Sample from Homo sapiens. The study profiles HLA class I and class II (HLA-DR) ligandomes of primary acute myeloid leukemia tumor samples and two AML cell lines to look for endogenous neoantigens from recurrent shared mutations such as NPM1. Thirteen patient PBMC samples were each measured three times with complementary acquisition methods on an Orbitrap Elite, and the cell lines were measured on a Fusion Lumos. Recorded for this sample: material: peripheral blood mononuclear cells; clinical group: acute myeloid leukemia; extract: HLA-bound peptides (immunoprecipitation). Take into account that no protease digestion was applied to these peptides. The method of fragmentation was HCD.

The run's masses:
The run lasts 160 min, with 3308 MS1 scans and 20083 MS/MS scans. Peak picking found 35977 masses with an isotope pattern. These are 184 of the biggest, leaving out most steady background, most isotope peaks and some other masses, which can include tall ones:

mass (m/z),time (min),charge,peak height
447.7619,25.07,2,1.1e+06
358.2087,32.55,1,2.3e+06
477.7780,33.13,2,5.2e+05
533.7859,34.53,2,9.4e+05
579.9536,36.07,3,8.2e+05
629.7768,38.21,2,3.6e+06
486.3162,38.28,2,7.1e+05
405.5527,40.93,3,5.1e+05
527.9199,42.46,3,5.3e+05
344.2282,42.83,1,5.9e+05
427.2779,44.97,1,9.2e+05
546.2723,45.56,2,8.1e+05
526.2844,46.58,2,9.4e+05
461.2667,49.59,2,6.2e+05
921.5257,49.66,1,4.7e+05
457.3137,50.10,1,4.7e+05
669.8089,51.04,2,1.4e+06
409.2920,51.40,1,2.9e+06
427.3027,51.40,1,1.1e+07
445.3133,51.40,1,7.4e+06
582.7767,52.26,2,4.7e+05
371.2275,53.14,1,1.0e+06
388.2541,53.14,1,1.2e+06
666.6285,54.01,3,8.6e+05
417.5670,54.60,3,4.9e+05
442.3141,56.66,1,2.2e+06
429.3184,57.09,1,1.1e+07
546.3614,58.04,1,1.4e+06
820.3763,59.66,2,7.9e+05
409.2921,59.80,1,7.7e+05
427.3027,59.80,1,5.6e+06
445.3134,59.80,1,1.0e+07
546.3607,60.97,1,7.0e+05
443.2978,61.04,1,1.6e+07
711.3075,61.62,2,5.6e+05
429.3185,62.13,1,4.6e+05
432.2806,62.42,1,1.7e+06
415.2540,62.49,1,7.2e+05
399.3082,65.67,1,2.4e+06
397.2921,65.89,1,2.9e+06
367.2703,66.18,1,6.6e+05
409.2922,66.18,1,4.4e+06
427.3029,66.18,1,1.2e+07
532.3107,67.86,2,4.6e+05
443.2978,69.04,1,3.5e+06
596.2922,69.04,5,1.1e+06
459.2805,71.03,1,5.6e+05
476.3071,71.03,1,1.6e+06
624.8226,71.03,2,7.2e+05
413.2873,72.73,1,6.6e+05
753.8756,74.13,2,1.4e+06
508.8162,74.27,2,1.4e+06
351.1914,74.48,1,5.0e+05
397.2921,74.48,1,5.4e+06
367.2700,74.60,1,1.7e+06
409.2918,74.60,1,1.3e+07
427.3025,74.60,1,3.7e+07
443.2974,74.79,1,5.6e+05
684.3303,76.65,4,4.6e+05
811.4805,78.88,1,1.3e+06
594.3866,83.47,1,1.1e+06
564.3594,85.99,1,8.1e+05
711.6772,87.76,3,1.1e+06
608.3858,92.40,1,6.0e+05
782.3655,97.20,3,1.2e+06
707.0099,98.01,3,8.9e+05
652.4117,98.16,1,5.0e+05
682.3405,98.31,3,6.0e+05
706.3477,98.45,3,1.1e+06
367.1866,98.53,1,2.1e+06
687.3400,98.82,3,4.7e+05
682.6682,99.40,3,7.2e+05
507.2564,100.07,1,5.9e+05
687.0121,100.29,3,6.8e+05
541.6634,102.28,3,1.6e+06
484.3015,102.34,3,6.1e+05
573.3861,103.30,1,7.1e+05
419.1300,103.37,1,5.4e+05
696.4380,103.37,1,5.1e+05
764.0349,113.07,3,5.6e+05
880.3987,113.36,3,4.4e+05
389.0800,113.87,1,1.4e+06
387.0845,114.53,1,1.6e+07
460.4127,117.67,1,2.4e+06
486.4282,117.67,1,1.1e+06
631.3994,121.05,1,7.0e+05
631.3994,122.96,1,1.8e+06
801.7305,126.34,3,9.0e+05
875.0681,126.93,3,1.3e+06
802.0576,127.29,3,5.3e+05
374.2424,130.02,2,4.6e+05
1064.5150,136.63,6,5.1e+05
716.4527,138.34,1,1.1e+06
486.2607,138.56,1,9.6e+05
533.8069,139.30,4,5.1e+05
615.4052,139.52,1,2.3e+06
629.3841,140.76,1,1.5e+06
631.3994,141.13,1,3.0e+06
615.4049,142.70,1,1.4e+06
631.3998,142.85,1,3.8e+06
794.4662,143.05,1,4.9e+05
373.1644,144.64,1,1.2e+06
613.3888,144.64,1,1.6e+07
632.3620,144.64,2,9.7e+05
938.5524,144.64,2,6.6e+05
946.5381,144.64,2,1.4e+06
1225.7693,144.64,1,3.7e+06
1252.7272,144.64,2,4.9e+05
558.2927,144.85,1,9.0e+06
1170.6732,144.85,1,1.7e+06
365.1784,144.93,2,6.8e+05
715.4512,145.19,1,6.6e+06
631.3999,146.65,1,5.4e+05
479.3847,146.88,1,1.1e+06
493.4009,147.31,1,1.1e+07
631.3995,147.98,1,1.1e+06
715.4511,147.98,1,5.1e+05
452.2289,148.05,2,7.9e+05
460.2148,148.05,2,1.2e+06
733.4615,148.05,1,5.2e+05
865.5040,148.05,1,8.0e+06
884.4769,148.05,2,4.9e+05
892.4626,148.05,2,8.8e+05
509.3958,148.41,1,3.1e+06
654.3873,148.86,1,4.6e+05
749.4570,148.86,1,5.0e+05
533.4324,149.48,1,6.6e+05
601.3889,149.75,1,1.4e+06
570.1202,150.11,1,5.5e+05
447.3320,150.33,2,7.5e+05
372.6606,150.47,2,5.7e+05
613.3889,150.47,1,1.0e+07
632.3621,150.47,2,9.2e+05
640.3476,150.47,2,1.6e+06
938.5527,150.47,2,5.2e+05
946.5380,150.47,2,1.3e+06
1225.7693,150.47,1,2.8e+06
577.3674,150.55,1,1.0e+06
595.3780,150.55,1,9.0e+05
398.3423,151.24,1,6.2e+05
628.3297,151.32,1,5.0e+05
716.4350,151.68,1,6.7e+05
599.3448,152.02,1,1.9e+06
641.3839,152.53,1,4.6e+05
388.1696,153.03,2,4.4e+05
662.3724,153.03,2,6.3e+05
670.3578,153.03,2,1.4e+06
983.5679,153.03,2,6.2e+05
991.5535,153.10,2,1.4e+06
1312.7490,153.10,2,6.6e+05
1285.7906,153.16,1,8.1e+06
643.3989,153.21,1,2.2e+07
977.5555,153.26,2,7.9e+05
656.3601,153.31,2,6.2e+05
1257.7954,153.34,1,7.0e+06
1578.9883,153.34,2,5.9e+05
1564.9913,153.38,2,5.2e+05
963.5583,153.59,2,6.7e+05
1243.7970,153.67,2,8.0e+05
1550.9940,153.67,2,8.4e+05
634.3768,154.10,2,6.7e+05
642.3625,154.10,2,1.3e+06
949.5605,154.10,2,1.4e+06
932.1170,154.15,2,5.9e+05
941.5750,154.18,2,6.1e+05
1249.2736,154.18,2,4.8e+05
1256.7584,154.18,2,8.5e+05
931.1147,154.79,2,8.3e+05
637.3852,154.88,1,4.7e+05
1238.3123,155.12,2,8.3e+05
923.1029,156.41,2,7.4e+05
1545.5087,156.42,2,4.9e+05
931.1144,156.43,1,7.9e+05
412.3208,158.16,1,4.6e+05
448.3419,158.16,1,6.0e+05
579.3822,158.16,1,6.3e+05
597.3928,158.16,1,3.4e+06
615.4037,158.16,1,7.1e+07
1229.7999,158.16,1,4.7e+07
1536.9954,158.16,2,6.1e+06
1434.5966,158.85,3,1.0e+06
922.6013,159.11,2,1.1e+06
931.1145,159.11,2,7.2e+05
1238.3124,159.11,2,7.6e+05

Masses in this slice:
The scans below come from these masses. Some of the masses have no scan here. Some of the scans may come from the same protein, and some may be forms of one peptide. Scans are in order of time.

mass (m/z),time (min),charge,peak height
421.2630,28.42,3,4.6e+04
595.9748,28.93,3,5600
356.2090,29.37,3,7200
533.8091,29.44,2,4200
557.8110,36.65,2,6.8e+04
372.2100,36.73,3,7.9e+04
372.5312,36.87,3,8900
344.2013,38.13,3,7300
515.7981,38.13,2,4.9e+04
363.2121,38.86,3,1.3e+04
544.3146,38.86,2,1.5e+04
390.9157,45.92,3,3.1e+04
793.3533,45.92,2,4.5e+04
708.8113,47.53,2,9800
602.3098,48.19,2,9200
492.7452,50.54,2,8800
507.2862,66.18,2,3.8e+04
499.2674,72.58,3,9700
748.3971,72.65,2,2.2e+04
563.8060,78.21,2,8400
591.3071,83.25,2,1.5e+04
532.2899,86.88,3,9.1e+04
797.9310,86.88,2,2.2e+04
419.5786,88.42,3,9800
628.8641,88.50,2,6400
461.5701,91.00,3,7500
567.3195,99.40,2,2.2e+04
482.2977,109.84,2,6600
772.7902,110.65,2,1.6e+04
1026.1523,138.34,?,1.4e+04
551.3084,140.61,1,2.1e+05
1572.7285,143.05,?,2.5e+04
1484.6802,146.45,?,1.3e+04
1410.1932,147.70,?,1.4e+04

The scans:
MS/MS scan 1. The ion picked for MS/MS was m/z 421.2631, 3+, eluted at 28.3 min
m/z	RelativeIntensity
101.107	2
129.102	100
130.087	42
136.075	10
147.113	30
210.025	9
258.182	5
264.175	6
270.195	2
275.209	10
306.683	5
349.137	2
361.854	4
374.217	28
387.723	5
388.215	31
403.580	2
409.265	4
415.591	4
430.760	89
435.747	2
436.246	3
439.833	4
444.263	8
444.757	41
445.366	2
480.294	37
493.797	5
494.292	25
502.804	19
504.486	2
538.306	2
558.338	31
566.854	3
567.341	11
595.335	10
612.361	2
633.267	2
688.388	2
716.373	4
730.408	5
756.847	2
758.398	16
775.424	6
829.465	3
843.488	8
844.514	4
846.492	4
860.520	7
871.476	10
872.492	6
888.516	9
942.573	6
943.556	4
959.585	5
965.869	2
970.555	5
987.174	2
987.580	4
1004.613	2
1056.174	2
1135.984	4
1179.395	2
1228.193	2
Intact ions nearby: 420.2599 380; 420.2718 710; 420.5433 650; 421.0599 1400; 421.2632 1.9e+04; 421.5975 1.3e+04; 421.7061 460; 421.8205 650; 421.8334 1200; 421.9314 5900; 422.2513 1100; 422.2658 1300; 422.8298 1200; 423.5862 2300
ID: RIREGYLVKK - very strong
From: Pleckstrin (PLEK, P08567)
Peaks accounted for:
  147.113 y1
  275.209 y2
  270.195 b2
  612.361 b5
  306.683 b5²⁺
  775.424 b6
  388.215 b6²⁺
  888.516 b7
  444.757 b7²⁺
  987.580 b8
  494.292 b8²⁺
  558.338 b9²⁺
  129.102 y1-H2O
  130.087 y1-NH3
  258.182 y2-NH3
  409.265 b3-NH3
  538.306 b4-NH3
  595.335 b5-NH3
  758.398 b6-NH3
  871.476 b7-NH3
  435.747 b7-H2O²⁺
  436.246 b7-NH3²⁺
  970.555 b8-NH3
  959.585 a8
  415.591 p-NH3³⁺
  101.107 imm K
  136.075 imm Y

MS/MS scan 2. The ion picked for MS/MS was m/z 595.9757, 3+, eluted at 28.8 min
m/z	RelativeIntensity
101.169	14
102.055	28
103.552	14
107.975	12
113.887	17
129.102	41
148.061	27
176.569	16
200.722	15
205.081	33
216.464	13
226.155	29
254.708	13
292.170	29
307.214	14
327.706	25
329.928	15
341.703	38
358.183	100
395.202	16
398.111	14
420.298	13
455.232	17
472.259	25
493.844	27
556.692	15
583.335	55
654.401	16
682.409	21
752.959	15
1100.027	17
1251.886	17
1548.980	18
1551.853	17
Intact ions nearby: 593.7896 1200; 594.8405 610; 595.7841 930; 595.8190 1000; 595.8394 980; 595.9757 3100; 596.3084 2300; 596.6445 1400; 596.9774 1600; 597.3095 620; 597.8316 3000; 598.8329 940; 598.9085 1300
ID: RSNPKVLSEKQNAEGE - strong
From: rRNA-processing protein UTP23 homolog (UTP23, Q9BRU9)
Peaks accounted for:
  148.061 y1
  205.081 y2
  358.183 b3
  455.232 b4
  583.335 b5
  292.170 b5²⁺
  682.409 b6
  341.703 b6²⁺
  654.401 a6
  226.155 internal PK
  102.055 imm E

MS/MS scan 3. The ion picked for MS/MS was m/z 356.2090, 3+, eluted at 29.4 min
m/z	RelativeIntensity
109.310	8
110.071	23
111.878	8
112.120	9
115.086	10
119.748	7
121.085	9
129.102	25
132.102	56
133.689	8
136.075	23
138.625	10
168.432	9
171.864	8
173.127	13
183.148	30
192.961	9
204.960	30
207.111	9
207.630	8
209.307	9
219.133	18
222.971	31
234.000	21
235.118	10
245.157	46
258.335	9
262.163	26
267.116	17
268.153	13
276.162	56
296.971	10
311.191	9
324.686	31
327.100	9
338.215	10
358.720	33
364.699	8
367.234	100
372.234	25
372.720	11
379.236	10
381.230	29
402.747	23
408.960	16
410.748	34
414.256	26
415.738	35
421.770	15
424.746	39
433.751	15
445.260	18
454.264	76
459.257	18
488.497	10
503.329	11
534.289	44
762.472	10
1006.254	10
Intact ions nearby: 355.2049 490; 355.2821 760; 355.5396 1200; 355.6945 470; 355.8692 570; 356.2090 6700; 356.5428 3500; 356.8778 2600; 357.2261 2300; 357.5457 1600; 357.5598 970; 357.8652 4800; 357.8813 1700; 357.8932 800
ID: RTRHPISSL - very strong
From: Prickle-like protein 2 (PRICKLE2, Q7Z3G6)
Peaks accounted for:
  132.102 y1
  219.133 y2
  414.256 b3
  207.630 b3²⁺
  276.162 b4²⁺
  324.686 b5²⁺
  381.230 b6²⁺
  424.746 b7²⁺
  534.289 b4-NH3
  372.720 b6-NH3²⁺
  415.738 b7-H2O²⁺
  459.257 b8-H2O²⁺
  110.071 imm H

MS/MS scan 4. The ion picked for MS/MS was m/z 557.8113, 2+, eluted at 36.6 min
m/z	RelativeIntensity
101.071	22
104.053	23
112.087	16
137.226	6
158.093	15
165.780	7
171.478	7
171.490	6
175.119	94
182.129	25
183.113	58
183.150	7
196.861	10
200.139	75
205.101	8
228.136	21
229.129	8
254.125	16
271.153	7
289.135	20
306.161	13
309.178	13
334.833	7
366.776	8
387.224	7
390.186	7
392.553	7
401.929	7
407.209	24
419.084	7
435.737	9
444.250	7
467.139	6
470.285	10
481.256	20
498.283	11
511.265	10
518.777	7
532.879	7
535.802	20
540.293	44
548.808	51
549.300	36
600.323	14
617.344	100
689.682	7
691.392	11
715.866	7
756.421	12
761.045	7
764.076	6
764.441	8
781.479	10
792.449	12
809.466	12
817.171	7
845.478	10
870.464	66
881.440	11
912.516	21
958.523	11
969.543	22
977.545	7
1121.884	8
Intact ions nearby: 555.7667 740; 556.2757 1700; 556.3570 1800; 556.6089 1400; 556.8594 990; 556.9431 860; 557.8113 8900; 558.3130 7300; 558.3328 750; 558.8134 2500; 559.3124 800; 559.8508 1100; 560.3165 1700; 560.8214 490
ID: QVNRPLTMR - very strong
From: Erythroid transcription factor (GATA1, P15976)
Peaks accounted for:
  175.119 y1
  306.161 y2
  407.209 y3
  617.344 y5
  309.178 y5²⁺
  387.224 y6²⁺
  444.250 y7²⁺
  228.136 b2
  498.283 b4
  809.466 b7
  158.093 y1-NH3
  289.135 y2-NH3
  390.186 y3-NH3
  600.323 y5-NH3
  756.421 y6-NH3
  870.464 y7-NH3
  435.737 y7-NH3²⁺
  969.543 y8-NH3
  481.256 b4-NH3
  691.392 b6-NH3
  792.449 b7-NH3
  101.071 a1
  200.139 a2
  470.285 a4
  548.808 p-H2O²⁺
  549.300 p-NH3²⁺
  271.153 internal NR
  104.053 imm M
  112.087 imm R-NH3

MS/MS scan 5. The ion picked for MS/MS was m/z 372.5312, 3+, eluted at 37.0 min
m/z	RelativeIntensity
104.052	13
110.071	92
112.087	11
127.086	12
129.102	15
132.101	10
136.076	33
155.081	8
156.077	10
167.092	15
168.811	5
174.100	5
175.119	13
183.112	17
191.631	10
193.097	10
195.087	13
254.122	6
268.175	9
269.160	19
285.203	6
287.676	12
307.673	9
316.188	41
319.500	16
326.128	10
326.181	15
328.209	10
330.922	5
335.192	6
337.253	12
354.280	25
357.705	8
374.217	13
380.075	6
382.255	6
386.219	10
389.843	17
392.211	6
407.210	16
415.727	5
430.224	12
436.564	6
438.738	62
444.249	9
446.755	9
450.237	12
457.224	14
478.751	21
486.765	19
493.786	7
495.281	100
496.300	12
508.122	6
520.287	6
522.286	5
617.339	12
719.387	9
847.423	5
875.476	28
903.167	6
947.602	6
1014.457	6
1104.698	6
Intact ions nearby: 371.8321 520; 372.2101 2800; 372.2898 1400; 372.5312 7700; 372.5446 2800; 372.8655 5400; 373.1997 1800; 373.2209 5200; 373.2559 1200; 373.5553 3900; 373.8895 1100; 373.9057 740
ID: GPRKGYMGHL - very strong
From: Serine/threonine-protein phosphatase 6 regulatory subunit 1 (PPP6R1, Q9UPN7)
Peaks accounted for:
  132.101 y1
  269.160 y2
  326.181 y3
  457.224 y4
  155.081 b2
  496.300 b5
  847.423 b8
  127.086 a2
  326.128 internal MGH
  382.255 internal PRK
  104.052 imm M
  110.071 imm H
  112.087 imm R-NH3
  136.076 imm Y

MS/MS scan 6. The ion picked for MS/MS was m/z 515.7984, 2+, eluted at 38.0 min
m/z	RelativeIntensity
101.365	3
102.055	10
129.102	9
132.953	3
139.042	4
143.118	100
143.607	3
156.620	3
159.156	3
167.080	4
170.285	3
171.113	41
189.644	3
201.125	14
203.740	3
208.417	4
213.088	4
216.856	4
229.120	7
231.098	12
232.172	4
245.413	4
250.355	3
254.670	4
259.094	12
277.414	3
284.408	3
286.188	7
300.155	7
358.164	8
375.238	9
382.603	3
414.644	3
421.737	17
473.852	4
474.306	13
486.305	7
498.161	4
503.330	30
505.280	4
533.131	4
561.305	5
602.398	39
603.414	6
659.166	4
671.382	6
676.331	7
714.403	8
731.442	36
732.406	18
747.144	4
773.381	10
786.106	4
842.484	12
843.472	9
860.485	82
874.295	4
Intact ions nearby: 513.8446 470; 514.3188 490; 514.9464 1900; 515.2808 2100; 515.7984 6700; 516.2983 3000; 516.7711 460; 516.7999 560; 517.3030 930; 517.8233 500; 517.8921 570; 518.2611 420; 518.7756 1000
ID: GLEEKVSRL - very strong
From: Cingulin (CGN, Q9P2M7)
Peaks accounted for:
  375.238 y3
  474.306 y4
  602.398 y5
  731.442 y6
  860.485 y7
  171.113 b2
  300.155 b3
  842.484 y7-H2O
  421.737 y7-H2O²⁺
  143.118 a2
  231.098 internal EE-CO
  259.094 internal EE
  102.055 imm E

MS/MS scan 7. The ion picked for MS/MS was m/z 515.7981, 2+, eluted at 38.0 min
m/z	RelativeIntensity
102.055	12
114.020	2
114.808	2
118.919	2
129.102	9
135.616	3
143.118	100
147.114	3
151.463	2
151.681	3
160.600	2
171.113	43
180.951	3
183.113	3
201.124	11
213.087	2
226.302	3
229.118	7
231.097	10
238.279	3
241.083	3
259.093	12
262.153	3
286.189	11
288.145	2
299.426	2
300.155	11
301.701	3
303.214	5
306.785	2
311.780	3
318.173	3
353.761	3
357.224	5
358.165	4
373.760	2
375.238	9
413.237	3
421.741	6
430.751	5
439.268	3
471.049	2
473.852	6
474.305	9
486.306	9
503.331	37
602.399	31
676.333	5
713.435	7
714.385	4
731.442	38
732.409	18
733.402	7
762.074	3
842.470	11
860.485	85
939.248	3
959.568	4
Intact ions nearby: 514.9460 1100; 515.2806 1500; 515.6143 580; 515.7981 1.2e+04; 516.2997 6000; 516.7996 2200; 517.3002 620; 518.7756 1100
The same precursor as scan 6 and at about the same time. Recurring here: scan 6's b2, b3, y3, y4, y5, y6 and y7.
ID: GLEEKVSRL - very strong
From: Cingulin (CGN, Q9P2M7)
Peaks accounted for:
  375.238 y3
  474.305 y4
  602.399 y5
  301.701 y5²⁺
  731.442 y6
  860.485 y7
  171.113 b2
  300.155 b3
  357.224 y3-H2O
  713.435 y6-H2O
  842.470 y7-H2O
  421.741 y7-H2O²⁺
  143.118 a2
  231.097 internal EE-CO
  241.083 internal EE-H2O
  259.093 internal EE
  102.055 imm E

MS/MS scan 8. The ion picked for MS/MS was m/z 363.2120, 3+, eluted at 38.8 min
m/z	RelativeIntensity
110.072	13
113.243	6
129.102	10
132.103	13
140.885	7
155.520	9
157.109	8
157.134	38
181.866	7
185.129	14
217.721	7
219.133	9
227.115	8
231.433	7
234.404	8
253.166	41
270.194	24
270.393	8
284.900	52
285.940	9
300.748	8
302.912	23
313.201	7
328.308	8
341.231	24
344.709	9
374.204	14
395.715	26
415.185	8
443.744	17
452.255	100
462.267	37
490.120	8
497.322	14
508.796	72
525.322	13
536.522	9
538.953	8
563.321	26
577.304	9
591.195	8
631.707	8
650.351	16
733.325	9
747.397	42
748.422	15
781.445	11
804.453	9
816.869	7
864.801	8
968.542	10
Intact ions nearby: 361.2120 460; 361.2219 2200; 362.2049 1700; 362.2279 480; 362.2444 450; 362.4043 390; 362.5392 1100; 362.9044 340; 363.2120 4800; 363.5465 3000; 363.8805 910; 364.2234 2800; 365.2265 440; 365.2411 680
ID: ALRPSTSRSL - very strong
From: Vimentin (VIM, P08670)
Peaks accounted for:
  132.103 y1
  219.133 y2
  462.267 y4
  563.321 y5
  650.351 y6
  747.397 y7
  374.204 y7²⁺
  452.255 y8²⁺
  508.796 y9²⁺
  185.129 b2
  341.231 b3
  525.322 b5
  443.744 y8-NH3²⁺
  157.134 a2
  497.322 a5
  270.194 internal LR

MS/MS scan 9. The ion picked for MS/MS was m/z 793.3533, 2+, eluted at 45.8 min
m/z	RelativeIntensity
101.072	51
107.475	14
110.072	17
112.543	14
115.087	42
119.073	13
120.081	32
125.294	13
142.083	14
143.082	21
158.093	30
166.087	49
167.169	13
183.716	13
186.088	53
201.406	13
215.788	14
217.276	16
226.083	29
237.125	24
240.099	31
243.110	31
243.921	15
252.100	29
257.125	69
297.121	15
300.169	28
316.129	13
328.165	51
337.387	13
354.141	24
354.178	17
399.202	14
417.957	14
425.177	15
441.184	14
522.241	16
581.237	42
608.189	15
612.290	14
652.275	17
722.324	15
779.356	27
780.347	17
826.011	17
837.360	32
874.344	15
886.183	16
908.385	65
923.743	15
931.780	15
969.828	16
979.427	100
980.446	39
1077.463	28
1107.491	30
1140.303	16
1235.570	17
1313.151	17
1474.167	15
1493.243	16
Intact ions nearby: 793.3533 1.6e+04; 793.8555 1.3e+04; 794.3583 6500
ID: AANAAQHDEAQQNAF - very strong
From: Immunoglobulin G-binding protein A (spa, P38507, Staphylococcus aureus), a common contaminant
Peaks accounted for:
  166.087 y1
  237.125 y2
  722.324 y13²⁺
  143.082 b2
  257.125 b3
  328.165 b4
  399.202 b5
  779.356 b8
  908.385 b9
  979.427 b10
  1107.491 b11
  240.099 b3-NH3
  115.087 a2
  300.169 a4
  101.072 imm Q
  110.072 imm H
  120.081 imm F

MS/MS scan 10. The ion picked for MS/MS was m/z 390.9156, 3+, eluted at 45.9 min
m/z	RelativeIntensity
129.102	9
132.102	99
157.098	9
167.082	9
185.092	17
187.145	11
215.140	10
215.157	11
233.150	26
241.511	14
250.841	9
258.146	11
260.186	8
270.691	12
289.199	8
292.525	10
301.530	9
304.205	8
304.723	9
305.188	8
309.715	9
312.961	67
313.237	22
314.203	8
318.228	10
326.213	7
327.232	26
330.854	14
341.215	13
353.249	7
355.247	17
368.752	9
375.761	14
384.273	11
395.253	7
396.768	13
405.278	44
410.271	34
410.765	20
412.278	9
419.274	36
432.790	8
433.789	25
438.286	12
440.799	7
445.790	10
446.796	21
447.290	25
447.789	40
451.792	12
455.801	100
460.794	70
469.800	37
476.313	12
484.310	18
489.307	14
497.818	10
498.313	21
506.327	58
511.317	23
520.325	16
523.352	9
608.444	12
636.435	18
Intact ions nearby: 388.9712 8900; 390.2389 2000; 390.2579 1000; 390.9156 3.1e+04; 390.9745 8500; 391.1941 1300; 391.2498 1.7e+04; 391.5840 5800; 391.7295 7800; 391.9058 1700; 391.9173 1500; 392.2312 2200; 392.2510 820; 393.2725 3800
ID: RVRKLPSTTL - very strong
From: Ribosomal protein S6 kinase alpha-1 (RPS6KA1, Q15418)
Peaks accounted for:
  132.102 y1
  233.150 y2
  412.278 b3
  270.691 b4²⁺
  327.232 b5²⁺
  375.761 b6²⁺
  419.274 b7²⁺
  469.800 b8²⁺
  520.325 b9²⁺
  215.140 y2-H2O
  395.253 b3-NH3
  523.352 b4-NH3
  636.435 b5-NH3
  318.228 b5-H2O²⁺
  410.271 b7-H2O²⁺
  410.765 b7-NH3²⁺
  460.794 b8-H2O²⁺
  511.317 b9-H2O²⁺
  384.273 internal VRK

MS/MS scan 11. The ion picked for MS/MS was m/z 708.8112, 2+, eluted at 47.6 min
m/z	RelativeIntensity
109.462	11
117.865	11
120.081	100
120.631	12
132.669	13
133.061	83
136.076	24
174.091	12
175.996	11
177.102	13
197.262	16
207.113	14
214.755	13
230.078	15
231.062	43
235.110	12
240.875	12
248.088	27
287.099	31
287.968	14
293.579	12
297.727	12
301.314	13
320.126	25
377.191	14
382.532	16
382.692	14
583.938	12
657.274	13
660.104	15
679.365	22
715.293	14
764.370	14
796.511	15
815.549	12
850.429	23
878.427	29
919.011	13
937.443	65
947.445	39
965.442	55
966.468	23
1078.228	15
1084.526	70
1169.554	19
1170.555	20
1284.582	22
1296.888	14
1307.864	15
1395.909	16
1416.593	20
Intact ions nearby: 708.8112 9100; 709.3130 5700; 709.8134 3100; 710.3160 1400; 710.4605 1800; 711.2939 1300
ID: YRSVGGSGGGSFGDN - strong
From: Prelamin-A/C (LMNA, P02545)
Peaks accounted for:
  133.061 y1
  248.088 y2
  764.370 b8
  382.692 b8²⁺
  878.427 b10
  965.442 b11
  1169.554 b13
  1284.582 b14
  230.078 y2-H2O
  231.062 y2-NH3
  287.099 y3-H2O
  947.445 b11-H2O
  207.113 internal SF-CO
  235.110 internal SF
  320.126 internal FGD
  120.081 imm F
  136.076 imm Y
  1170.555 b13 13C

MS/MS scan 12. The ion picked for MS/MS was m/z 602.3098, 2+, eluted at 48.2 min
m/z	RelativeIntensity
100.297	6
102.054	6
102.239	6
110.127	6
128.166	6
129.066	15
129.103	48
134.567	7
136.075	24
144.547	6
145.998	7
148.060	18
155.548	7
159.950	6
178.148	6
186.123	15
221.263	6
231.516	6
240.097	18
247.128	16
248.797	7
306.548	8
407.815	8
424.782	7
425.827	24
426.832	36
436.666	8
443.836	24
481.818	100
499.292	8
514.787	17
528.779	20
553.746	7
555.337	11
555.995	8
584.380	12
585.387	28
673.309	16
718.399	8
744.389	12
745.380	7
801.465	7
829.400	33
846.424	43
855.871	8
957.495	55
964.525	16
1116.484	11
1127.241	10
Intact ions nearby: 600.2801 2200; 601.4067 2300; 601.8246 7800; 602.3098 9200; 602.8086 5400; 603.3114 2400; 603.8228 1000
ID: (-17.03)-QQYNRVGKVE - very strong
From: Talin-1 (TLN1, Q9Y490)
Peaks accounted for:
  148.060 y1
  247.128 y2
  801.465 y7
  964.525 y8
  240.097 b2
  673.309 b5
  829.400 b7
  957.495 b8
  528.779 b9²⁺
  102.054 imm E
  136.075 imm Y

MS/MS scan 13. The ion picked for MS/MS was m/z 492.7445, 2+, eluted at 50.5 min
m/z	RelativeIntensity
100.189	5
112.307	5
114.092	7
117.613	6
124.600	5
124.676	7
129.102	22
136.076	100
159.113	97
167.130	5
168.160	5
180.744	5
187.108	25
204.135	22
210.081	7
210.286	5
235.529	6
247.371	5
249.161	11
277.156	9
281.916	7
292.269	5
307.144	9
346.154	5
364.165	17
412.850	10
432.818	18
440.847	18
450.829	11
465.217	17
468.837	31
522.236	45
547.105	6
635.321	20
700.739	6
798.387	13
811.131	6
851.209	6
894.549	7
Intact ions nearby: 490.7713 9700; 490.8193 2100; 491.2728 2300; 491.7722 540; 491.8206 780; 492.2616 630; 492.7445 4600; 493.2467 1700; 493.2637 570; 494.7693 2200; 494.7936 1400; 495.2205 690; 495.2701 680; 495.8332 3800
ID: SVYLGTGCGK - very strong
From: CDKN2A-interacting protein (CDKN2AIP, Q9NXV6)
Peaks accounted for:
  204.135 y2
  307.144 y3
  364.165 y4
  465.217 y5
  522.236 y6
  635.321 y7
  798.387 y8
  187.108 b2
  129.102 y1-H2O
  346.154 y4-H2O
  159.113 a2
  249.161 internal YL-CO
  277.156 internal YL
  136.076 imm Y

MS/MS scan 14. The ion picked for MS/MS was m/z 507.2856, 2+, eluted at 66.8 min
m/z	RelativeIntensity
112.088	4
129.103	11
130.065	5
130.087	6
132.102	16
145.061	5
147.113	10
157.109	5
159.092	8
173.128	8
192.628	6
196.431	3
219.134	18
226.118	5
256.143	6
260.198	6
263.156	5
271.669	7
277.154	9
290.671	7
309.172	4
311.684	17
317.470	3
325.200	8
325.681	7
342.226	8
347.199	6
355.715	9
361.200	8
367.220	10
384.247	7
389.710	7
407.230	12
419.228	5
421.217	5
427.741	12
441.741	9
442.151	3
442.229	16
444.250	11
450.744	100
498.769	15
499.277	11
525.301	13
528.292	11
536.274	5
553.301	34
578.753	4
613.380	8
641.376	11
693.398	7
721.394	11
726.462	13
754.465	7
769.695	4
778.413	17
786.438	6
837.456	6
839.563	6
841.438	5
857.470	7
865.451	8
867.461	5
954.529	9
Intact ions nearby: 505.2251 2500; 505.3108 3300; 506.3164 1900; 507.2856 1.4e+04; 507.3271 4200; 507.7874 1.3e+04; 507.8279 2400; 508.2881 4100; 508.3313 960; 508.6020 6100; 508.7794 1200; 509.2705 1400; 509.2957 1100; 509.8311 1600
ID: KLDAAAPQSL - very weak; or KEPSKPAEK - very weak
Another sequence also explains some of the peaks.
Peaks accounted for (best match):
  132.102 y1
  219.134 y2
  347.199 y3
  444.250 y4
  441.741 b9²⁺
  867.461 y9-H2O
  553.301 b6-NH3
  277.154 b6-NH3²⁺
  325.681 b7-NH3²⁺
  778.413 b8-NH3
  389.710 b8-NH3²⁺
  865.451 b9-NH3
  498.769 p-NH3²⁺

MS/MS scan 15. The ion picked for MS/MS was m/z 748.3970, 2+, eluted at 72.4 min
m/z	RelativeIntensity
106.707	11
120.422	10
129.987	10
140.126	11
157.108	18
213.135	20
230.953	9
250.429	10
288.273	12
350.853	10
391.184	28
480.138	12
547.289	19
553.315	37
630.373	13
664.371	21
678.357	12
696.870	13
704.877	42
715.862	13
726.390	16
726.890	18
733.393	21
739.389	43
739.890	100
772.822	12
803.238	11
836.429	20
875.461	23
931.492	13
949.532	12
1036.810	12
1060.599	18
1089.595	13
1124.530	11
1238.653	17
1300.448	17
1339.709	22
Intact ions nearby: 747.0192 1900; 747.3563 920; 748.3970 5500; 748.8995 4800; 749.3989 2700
ID: RTYSLGSALRPSTS - very strong
From: Vimentin (VIM, P08670)
Peaks accounted for:
  391.184 y4
  547.289 y5
  875.461 y9
  1238.653 y12
  1339.709 y13
  678.357 b6
  836.429 b8
  949.532 b9
  553.315 b10²⁺
  931.492 b9-H2O
  739.389 p-H2O²⁺
  739.890 p-NH3²⁺

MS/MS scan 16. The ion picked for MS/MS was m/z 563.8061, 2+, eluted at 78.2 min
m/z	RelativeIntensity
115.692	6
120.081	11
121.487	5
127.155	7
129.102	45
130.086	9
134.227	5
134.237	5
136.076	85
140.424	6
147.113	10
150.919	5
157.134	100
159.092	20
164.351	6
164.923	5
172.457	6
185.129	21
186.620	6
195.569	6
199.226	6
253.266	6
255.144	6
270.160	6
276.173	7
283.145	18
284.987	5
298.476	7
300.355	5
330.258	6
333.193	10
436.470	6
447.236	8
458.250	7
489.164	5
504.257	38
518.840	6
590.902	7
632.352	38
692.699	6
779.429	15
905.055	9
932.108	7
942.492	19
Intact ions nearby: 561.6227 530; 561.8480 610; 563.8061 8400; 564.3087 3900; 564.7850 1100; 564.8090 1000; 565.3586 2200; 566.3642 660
ID: AIYFKGNWK - very strong
From: Leukocyte elastase inhibitor (SERPINB1, P30740)
Peaks accounted for:
  147.113 y1
  333.193 y2
  447.236 y3
  504.257 y4
  632.352 y5
  942.492 y7
  185.129 b2
  129.102 y1-H2O
  130.086 y1-NH3
  157.134 a2
  276.173 internal FK
  120.081 imm F
  136.076 imm Y
  159.092 imm W

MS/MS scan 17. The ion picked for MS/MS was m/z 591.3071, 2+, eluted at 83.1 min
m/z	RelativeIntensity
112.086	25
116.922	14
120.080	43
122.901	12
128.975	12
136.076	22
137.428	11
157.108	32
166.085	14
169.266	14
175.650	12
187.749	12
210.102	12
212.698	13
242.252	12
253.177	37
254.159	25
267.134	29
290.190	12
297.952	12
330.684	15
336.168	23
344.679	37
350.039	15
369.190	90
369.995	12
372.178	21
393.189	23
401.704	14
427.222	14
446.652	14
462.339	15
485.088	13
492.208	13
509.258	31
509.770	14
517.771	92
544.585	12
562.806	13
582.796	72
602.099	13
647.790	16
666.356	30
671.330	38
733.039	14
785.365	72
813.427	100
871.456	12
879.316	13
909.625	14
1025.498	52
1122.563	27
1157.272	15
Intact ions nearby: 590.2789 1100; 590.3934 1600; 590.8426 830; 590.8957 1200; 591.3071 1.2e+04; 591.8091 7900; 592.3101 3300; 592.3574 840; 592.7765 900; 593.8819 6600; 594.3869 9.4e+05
ID: RPDYRNITF - very strong
From: Methionine synthase (MTR, Q99707)
Peaks accounted for:
  166.085 y1
  267.134 y2
  813.427 y6
  1025.498 y8
  254.159 b2
  369.190 b3
  344.679 b5²⁺
  401.704 b6²⁺
  671.330 b5-NH3
  336.168 b5-NH3²⁺
  785.365 b6-NH3
  393.189 b6-NH3²⁺
  582.796 p-NH3²⁺
  112.086 imm R-NH3
  120.080 imm F
  136.076 imm Y

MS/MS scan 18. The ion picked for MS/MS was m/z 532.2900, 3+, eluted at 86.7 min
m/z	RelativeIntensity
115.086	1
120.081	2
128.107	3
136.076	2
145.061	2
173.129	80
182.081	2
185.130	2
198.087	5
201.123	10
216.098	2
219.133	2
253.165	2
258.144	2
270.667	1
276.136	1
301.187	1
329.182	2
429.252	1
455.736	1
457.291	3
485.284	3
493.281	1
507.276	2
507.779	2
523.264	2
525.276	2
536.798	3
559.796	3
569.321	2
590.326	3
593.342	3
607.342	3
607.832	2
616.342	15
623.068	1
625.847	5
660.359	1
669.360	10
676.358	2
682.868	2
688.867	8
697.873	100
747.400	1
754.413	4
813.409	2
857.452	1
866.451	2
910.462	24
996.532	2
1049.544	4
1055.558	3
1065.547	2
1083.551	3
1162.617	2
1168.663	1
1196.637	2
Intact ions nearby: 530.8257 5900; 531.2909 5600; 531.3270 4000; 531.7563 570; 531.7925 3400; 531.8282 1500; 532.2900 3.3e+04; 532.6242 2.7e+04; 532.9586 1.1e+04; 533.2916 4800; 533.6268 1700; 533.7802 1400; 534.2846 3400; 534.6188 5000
ID: SLGSALRPSTSRSLY - very strong
From: Vimentin (VIM, P08670)
Peaks accounted for:
  182.081 y1
  813.409 y7
  910.462 y8
  455.736 y8²⁺
  590.326 y10²⁺
  625.847 y11²⁺
  669.360 y12²⁺
  697.873 y13²⁺
  754.413 y14²⁺
  201.123 b2
  258.144 b3
  607.342 b12²⁺
  1049.544 y9-NH3
  525.276 y9-NH3²⁺
  1162.617 y10-NH3
  660.359 y12-H2O²⁺
  688.867 y13-H2O²⁺
  1196.637 b12-NH3
  173.129 a2
  145.061 internal GS
  185.130 internal AL
  198.087 internal GSA-H2O
  216.098 internal GSA
  329.182 internal LGSA
  136.076 imm Y

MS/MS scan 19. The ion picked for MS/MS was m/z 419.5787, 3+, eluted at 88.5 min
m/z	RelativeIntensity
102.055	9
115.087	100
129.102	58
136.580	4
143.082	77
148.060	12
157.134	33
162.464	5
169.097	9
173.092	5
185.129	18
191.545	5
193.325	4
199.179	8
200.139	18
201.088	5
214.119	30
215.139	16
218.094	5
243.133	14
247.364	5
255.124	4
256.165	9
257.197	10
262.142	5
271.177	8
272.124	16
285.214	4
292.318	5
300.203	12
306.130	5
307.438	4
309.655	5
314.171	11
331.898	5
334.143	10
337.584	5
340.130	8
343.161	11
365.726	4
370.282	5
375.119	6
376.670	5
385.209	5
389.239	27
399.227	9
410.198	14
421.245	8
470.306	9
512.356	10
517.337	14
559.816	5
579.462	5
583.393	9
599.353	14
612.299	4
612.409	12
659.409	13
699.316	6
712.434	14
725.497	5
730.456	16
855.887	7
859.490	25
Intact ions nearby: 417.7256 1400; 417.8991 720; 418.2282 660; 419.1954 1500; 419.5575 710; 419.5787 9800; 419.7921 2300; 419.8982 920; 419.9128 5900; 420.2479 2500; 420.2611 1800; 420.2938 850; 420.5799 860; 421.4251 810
ID: AAAAIEAAAKKLE - very strong
From: Talin-1 (TLN1, Q9Y490)
Peaks accounted for:
  148.060 y1
  389.239 y3
  517.337 y4
  659.409 y6
  365.726 y7²⁺
  859.490 y8
  143.082 b2
  214.119 b3
  243.133 y2-H2O
  712.434 y7-H2O
  421.245 y8-H2O²⁺
  115.087 a2
  157.134 internal AI-CO
  173.092 internal EA-CO
  185.129 internal AI
  200.139 internal AK
  201.088 internal EA
  256.165 internal AAI
  257.197 internal KK
  271.177 internal AAK
  272.124 internal EAA
  314.171 internal AIE
  343.161 internal EAAA
  370.282 internal KKL
  385.209 internal AAIE
  102.055 imm E

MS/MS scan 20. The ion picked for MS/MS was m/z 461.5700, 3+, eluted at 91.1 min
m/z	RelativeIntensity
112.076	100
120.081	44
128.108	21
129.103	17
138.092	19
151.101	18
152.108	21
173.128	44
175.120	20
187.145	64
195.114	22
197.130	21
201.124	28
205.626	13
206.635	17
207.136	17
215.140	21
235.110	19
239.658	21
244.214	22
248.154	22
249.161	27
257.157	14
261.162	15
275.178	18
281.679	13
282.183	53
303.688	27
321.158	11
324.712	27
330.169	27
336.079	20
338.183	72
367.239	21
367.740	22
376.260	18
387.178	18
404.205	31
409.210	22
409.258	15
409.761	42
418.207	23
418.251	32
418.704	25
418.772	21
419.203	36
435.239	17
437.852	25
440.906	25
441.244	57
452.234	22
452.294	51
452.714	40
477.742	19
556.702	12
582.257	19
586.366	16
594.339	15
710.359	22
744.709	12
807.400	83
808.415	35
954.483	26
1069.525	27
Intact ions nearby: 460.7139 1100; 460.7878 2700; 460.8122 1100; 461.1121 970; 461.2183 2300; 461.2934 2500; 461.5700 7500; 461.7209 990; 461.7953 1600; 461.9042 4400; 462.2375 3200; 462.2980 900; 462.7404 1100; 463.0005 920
ID: VTLDFPKEDYR - very strong
From: Serine/threonine-protein kinase TAO3 (TAOK3, Q9H2K8)
Peaks accounted for:
  175.120 y1
  338.183 y2
  582.257 y4
  710.359 y5
  807.400 y6
  404.205 y6²⁺
  954.483 y7
  477.742 y7²⁺
  201.124 b2
  321.158 y2-NH3
  173.128 a2
  330.169 internal TLD
  120.081 imm F

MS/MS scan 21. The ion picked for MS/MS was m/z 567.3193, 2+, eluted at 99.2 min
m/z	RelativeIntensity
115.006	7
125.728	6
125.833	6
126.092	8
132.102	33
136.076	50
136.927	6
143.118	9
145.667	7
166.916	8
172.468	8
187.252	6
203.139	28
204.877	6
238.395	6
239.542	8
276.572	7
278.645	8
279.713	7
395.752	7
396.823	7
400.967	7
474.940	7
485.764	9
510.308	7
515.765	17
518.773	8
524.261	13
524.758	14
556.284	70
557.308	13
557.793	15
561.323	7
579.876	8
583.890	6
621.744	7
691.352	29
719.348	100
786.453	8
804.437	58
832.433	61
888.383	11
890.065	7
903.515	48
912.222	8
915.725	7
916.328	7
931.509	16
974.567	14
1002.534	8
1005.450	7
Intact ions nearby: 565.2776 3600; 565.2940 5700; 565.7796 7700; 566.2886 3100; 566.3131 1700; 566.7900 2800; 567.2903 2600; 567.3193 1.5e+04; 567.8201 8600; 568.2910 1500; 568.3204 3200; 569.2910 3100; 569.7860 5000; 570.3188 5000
ID: RPSSQYIVAL - strong
From: Putative L-type amino acid transporter 1-like protein IMAA (SLC7A5P2, Q9GIP4) (or a close relative)
Peaks accounted for:
  132.102 y1
  203.139 y2
  556.284 b5
  278.645 b5²⁺
  719.348 b6
  832.433 b7
  931.509 b8
  1002.534 b9
  691.352 a6
  804.437 a7
  136.076 imm Y

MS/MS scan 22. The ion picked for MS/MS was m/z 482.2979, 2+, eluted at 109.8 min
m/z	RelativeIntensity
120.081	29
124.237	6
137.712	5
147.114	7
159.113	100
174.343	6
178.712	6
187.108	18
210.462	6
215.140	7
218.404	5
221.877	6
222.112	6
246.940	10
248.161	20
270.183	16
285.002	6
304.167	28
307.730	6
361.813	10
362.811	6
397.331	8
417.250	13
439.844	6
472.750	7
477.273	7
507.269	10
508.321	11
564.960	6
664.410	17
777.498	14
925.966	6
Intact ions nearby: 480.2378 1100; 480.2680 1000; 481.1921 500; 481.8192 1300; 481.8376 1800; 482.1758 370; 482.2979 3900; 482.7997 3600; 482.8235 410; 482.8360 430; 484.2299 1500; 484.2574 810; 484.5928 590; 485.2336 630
ID: SVIGVFITK - strong
From: Sodium/potassium/calcium exchanger 3 (SLC24A3, Q9HC58)
Peaks accounted for:
  147.114 y1
  248.161 y2
  508.321 y4
  664.410 y6
  777.498 y7
  187.108 b2
  159.113 a2
  215.140 internal IT
  270.183 internal VIG
  304.167 internal GVF
  417.250 internal IGVF
  120.081 imm F

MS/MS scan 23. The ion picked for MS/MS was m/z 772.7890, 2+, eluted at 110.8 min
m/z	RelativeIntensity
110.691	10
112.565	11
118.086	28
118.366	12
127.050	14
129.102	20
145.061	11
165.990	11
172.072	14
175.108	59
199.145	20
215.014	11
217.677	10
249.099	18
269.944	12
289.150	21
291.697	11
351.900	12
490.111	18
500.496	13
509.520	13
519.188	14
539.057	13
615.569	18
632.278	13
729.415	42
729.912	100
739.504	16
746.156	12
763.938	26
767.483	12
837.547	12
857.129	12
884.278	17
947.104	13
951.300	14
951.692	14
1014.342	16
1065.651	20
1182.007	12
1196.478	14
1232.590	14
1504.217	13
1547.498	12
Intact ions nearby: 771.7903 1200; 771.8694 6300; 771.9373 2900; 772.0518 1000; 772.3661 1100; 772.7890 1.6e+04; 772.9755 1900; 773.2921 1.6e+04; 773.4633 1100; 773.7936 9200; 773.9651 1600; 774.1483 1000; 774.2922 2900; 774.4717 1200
ID: none found

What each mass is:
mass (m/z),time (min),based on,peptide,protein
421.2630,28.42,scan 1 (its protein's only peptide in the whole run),RIREGYLVKK,PLEK (rests on one peptide)
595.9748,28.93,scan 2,RSNPKVLSEKQNAEGE,UTP23
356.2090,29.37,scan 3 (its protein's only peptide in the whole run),RTRHPISSL,PRICKLE2 (rests on one peptide)
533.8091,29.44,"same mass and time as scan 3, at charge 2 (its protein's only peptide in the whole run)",RTRHPISSL,PRICKLE2 (rests on one peptide)
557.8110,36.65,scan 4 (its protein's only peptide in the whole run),QVNRPLTMR,GATA1 (rests on one peptide)
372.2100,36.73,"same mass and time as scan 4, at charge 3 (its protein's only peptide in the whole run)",QVNRPLTMR,GATA1 (rests on one peptide)
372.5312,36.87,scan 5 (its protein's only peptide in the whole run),GPRKGYMGHL,PPP6R1 (rests on one peptide)
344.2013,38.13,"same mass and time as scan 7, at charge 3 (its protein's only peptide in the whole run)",GLEEKVSRL,CGN (rests on one peptide)
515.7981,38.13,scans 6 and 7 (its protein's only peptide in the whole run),GLEEKVSRL,CGN (rests on one peptide)
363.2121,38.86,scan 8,ALRPSTSRSL,VIM
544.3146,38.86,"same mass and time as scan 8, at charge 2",ALRPSTSRSL,VIM
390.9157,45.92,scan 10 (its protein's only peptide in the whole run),RVRKLPSTTL,RPS6KA1 (rests on one peptide)
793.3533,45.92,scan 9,AANAAQHDEAQQNAF,"spa of Staphylococcus aureus, a contaminant"
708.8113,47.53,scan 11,YRSVGGSGGGSFGDN,LMNA
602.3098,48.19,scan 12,(-17.03)-QQYNRVGKVE,TLN1
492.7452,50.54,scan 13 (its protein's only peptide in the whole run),SVYLGTGCGK,CDKN2AIP (rests on one peptide)
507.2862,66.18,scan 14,KLDAAAPQSL (only a guess),-
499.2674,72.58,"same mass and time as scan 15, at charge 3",RTYSLGSALRPSTS,VIM
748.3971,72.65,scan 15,RTYSLGSALRPSTS,VIM
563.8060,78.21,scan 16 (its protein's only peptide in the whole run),AIYFKGNWK,SERPINB1 (rests on one peptide)
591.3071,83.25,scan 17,RPDYRNITF,MTR
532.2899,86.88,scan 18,SLGSALRPSTSRSLY,VIM
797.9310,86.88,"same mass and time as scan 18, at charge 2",SLGSALRPSTSRSLY,VIM
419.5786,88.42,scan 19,AAAAIEAAAKKLE,TLN1
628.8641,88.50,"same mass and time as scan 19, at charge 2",AAAAIEAAAKKLE,TLN1
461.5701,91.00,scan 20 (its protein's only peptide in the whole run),VTLDFPKEDYR,TAOK3 (rests on one peptide)
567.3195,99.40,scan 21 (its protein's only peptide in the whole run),RPSSQYIVAL,SLC7A5P2 (or a close relative) (rests on one peptide)
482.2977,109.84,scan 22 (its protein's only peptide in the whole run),SVIGVFITK,SLC24A3 (rests on one peptide)
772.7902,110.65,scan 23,unlabelled,-
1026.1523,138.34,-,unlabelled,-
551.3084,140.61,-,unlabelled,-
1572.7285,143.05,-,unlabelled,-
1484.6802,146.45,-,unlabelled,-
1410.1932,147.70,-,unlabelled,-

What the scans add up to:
- Scans 8, 15 and 18: 3 peptides of Vimentin (VIM, P08670). These scans cover residues 36-53 of its 466 residues.
- Scans 12 and 19: 2 peptides of Talin-1 (TLN1, Q9Y490). These scans cover residues 434-443 and 2312-2324 of its 2541 residues.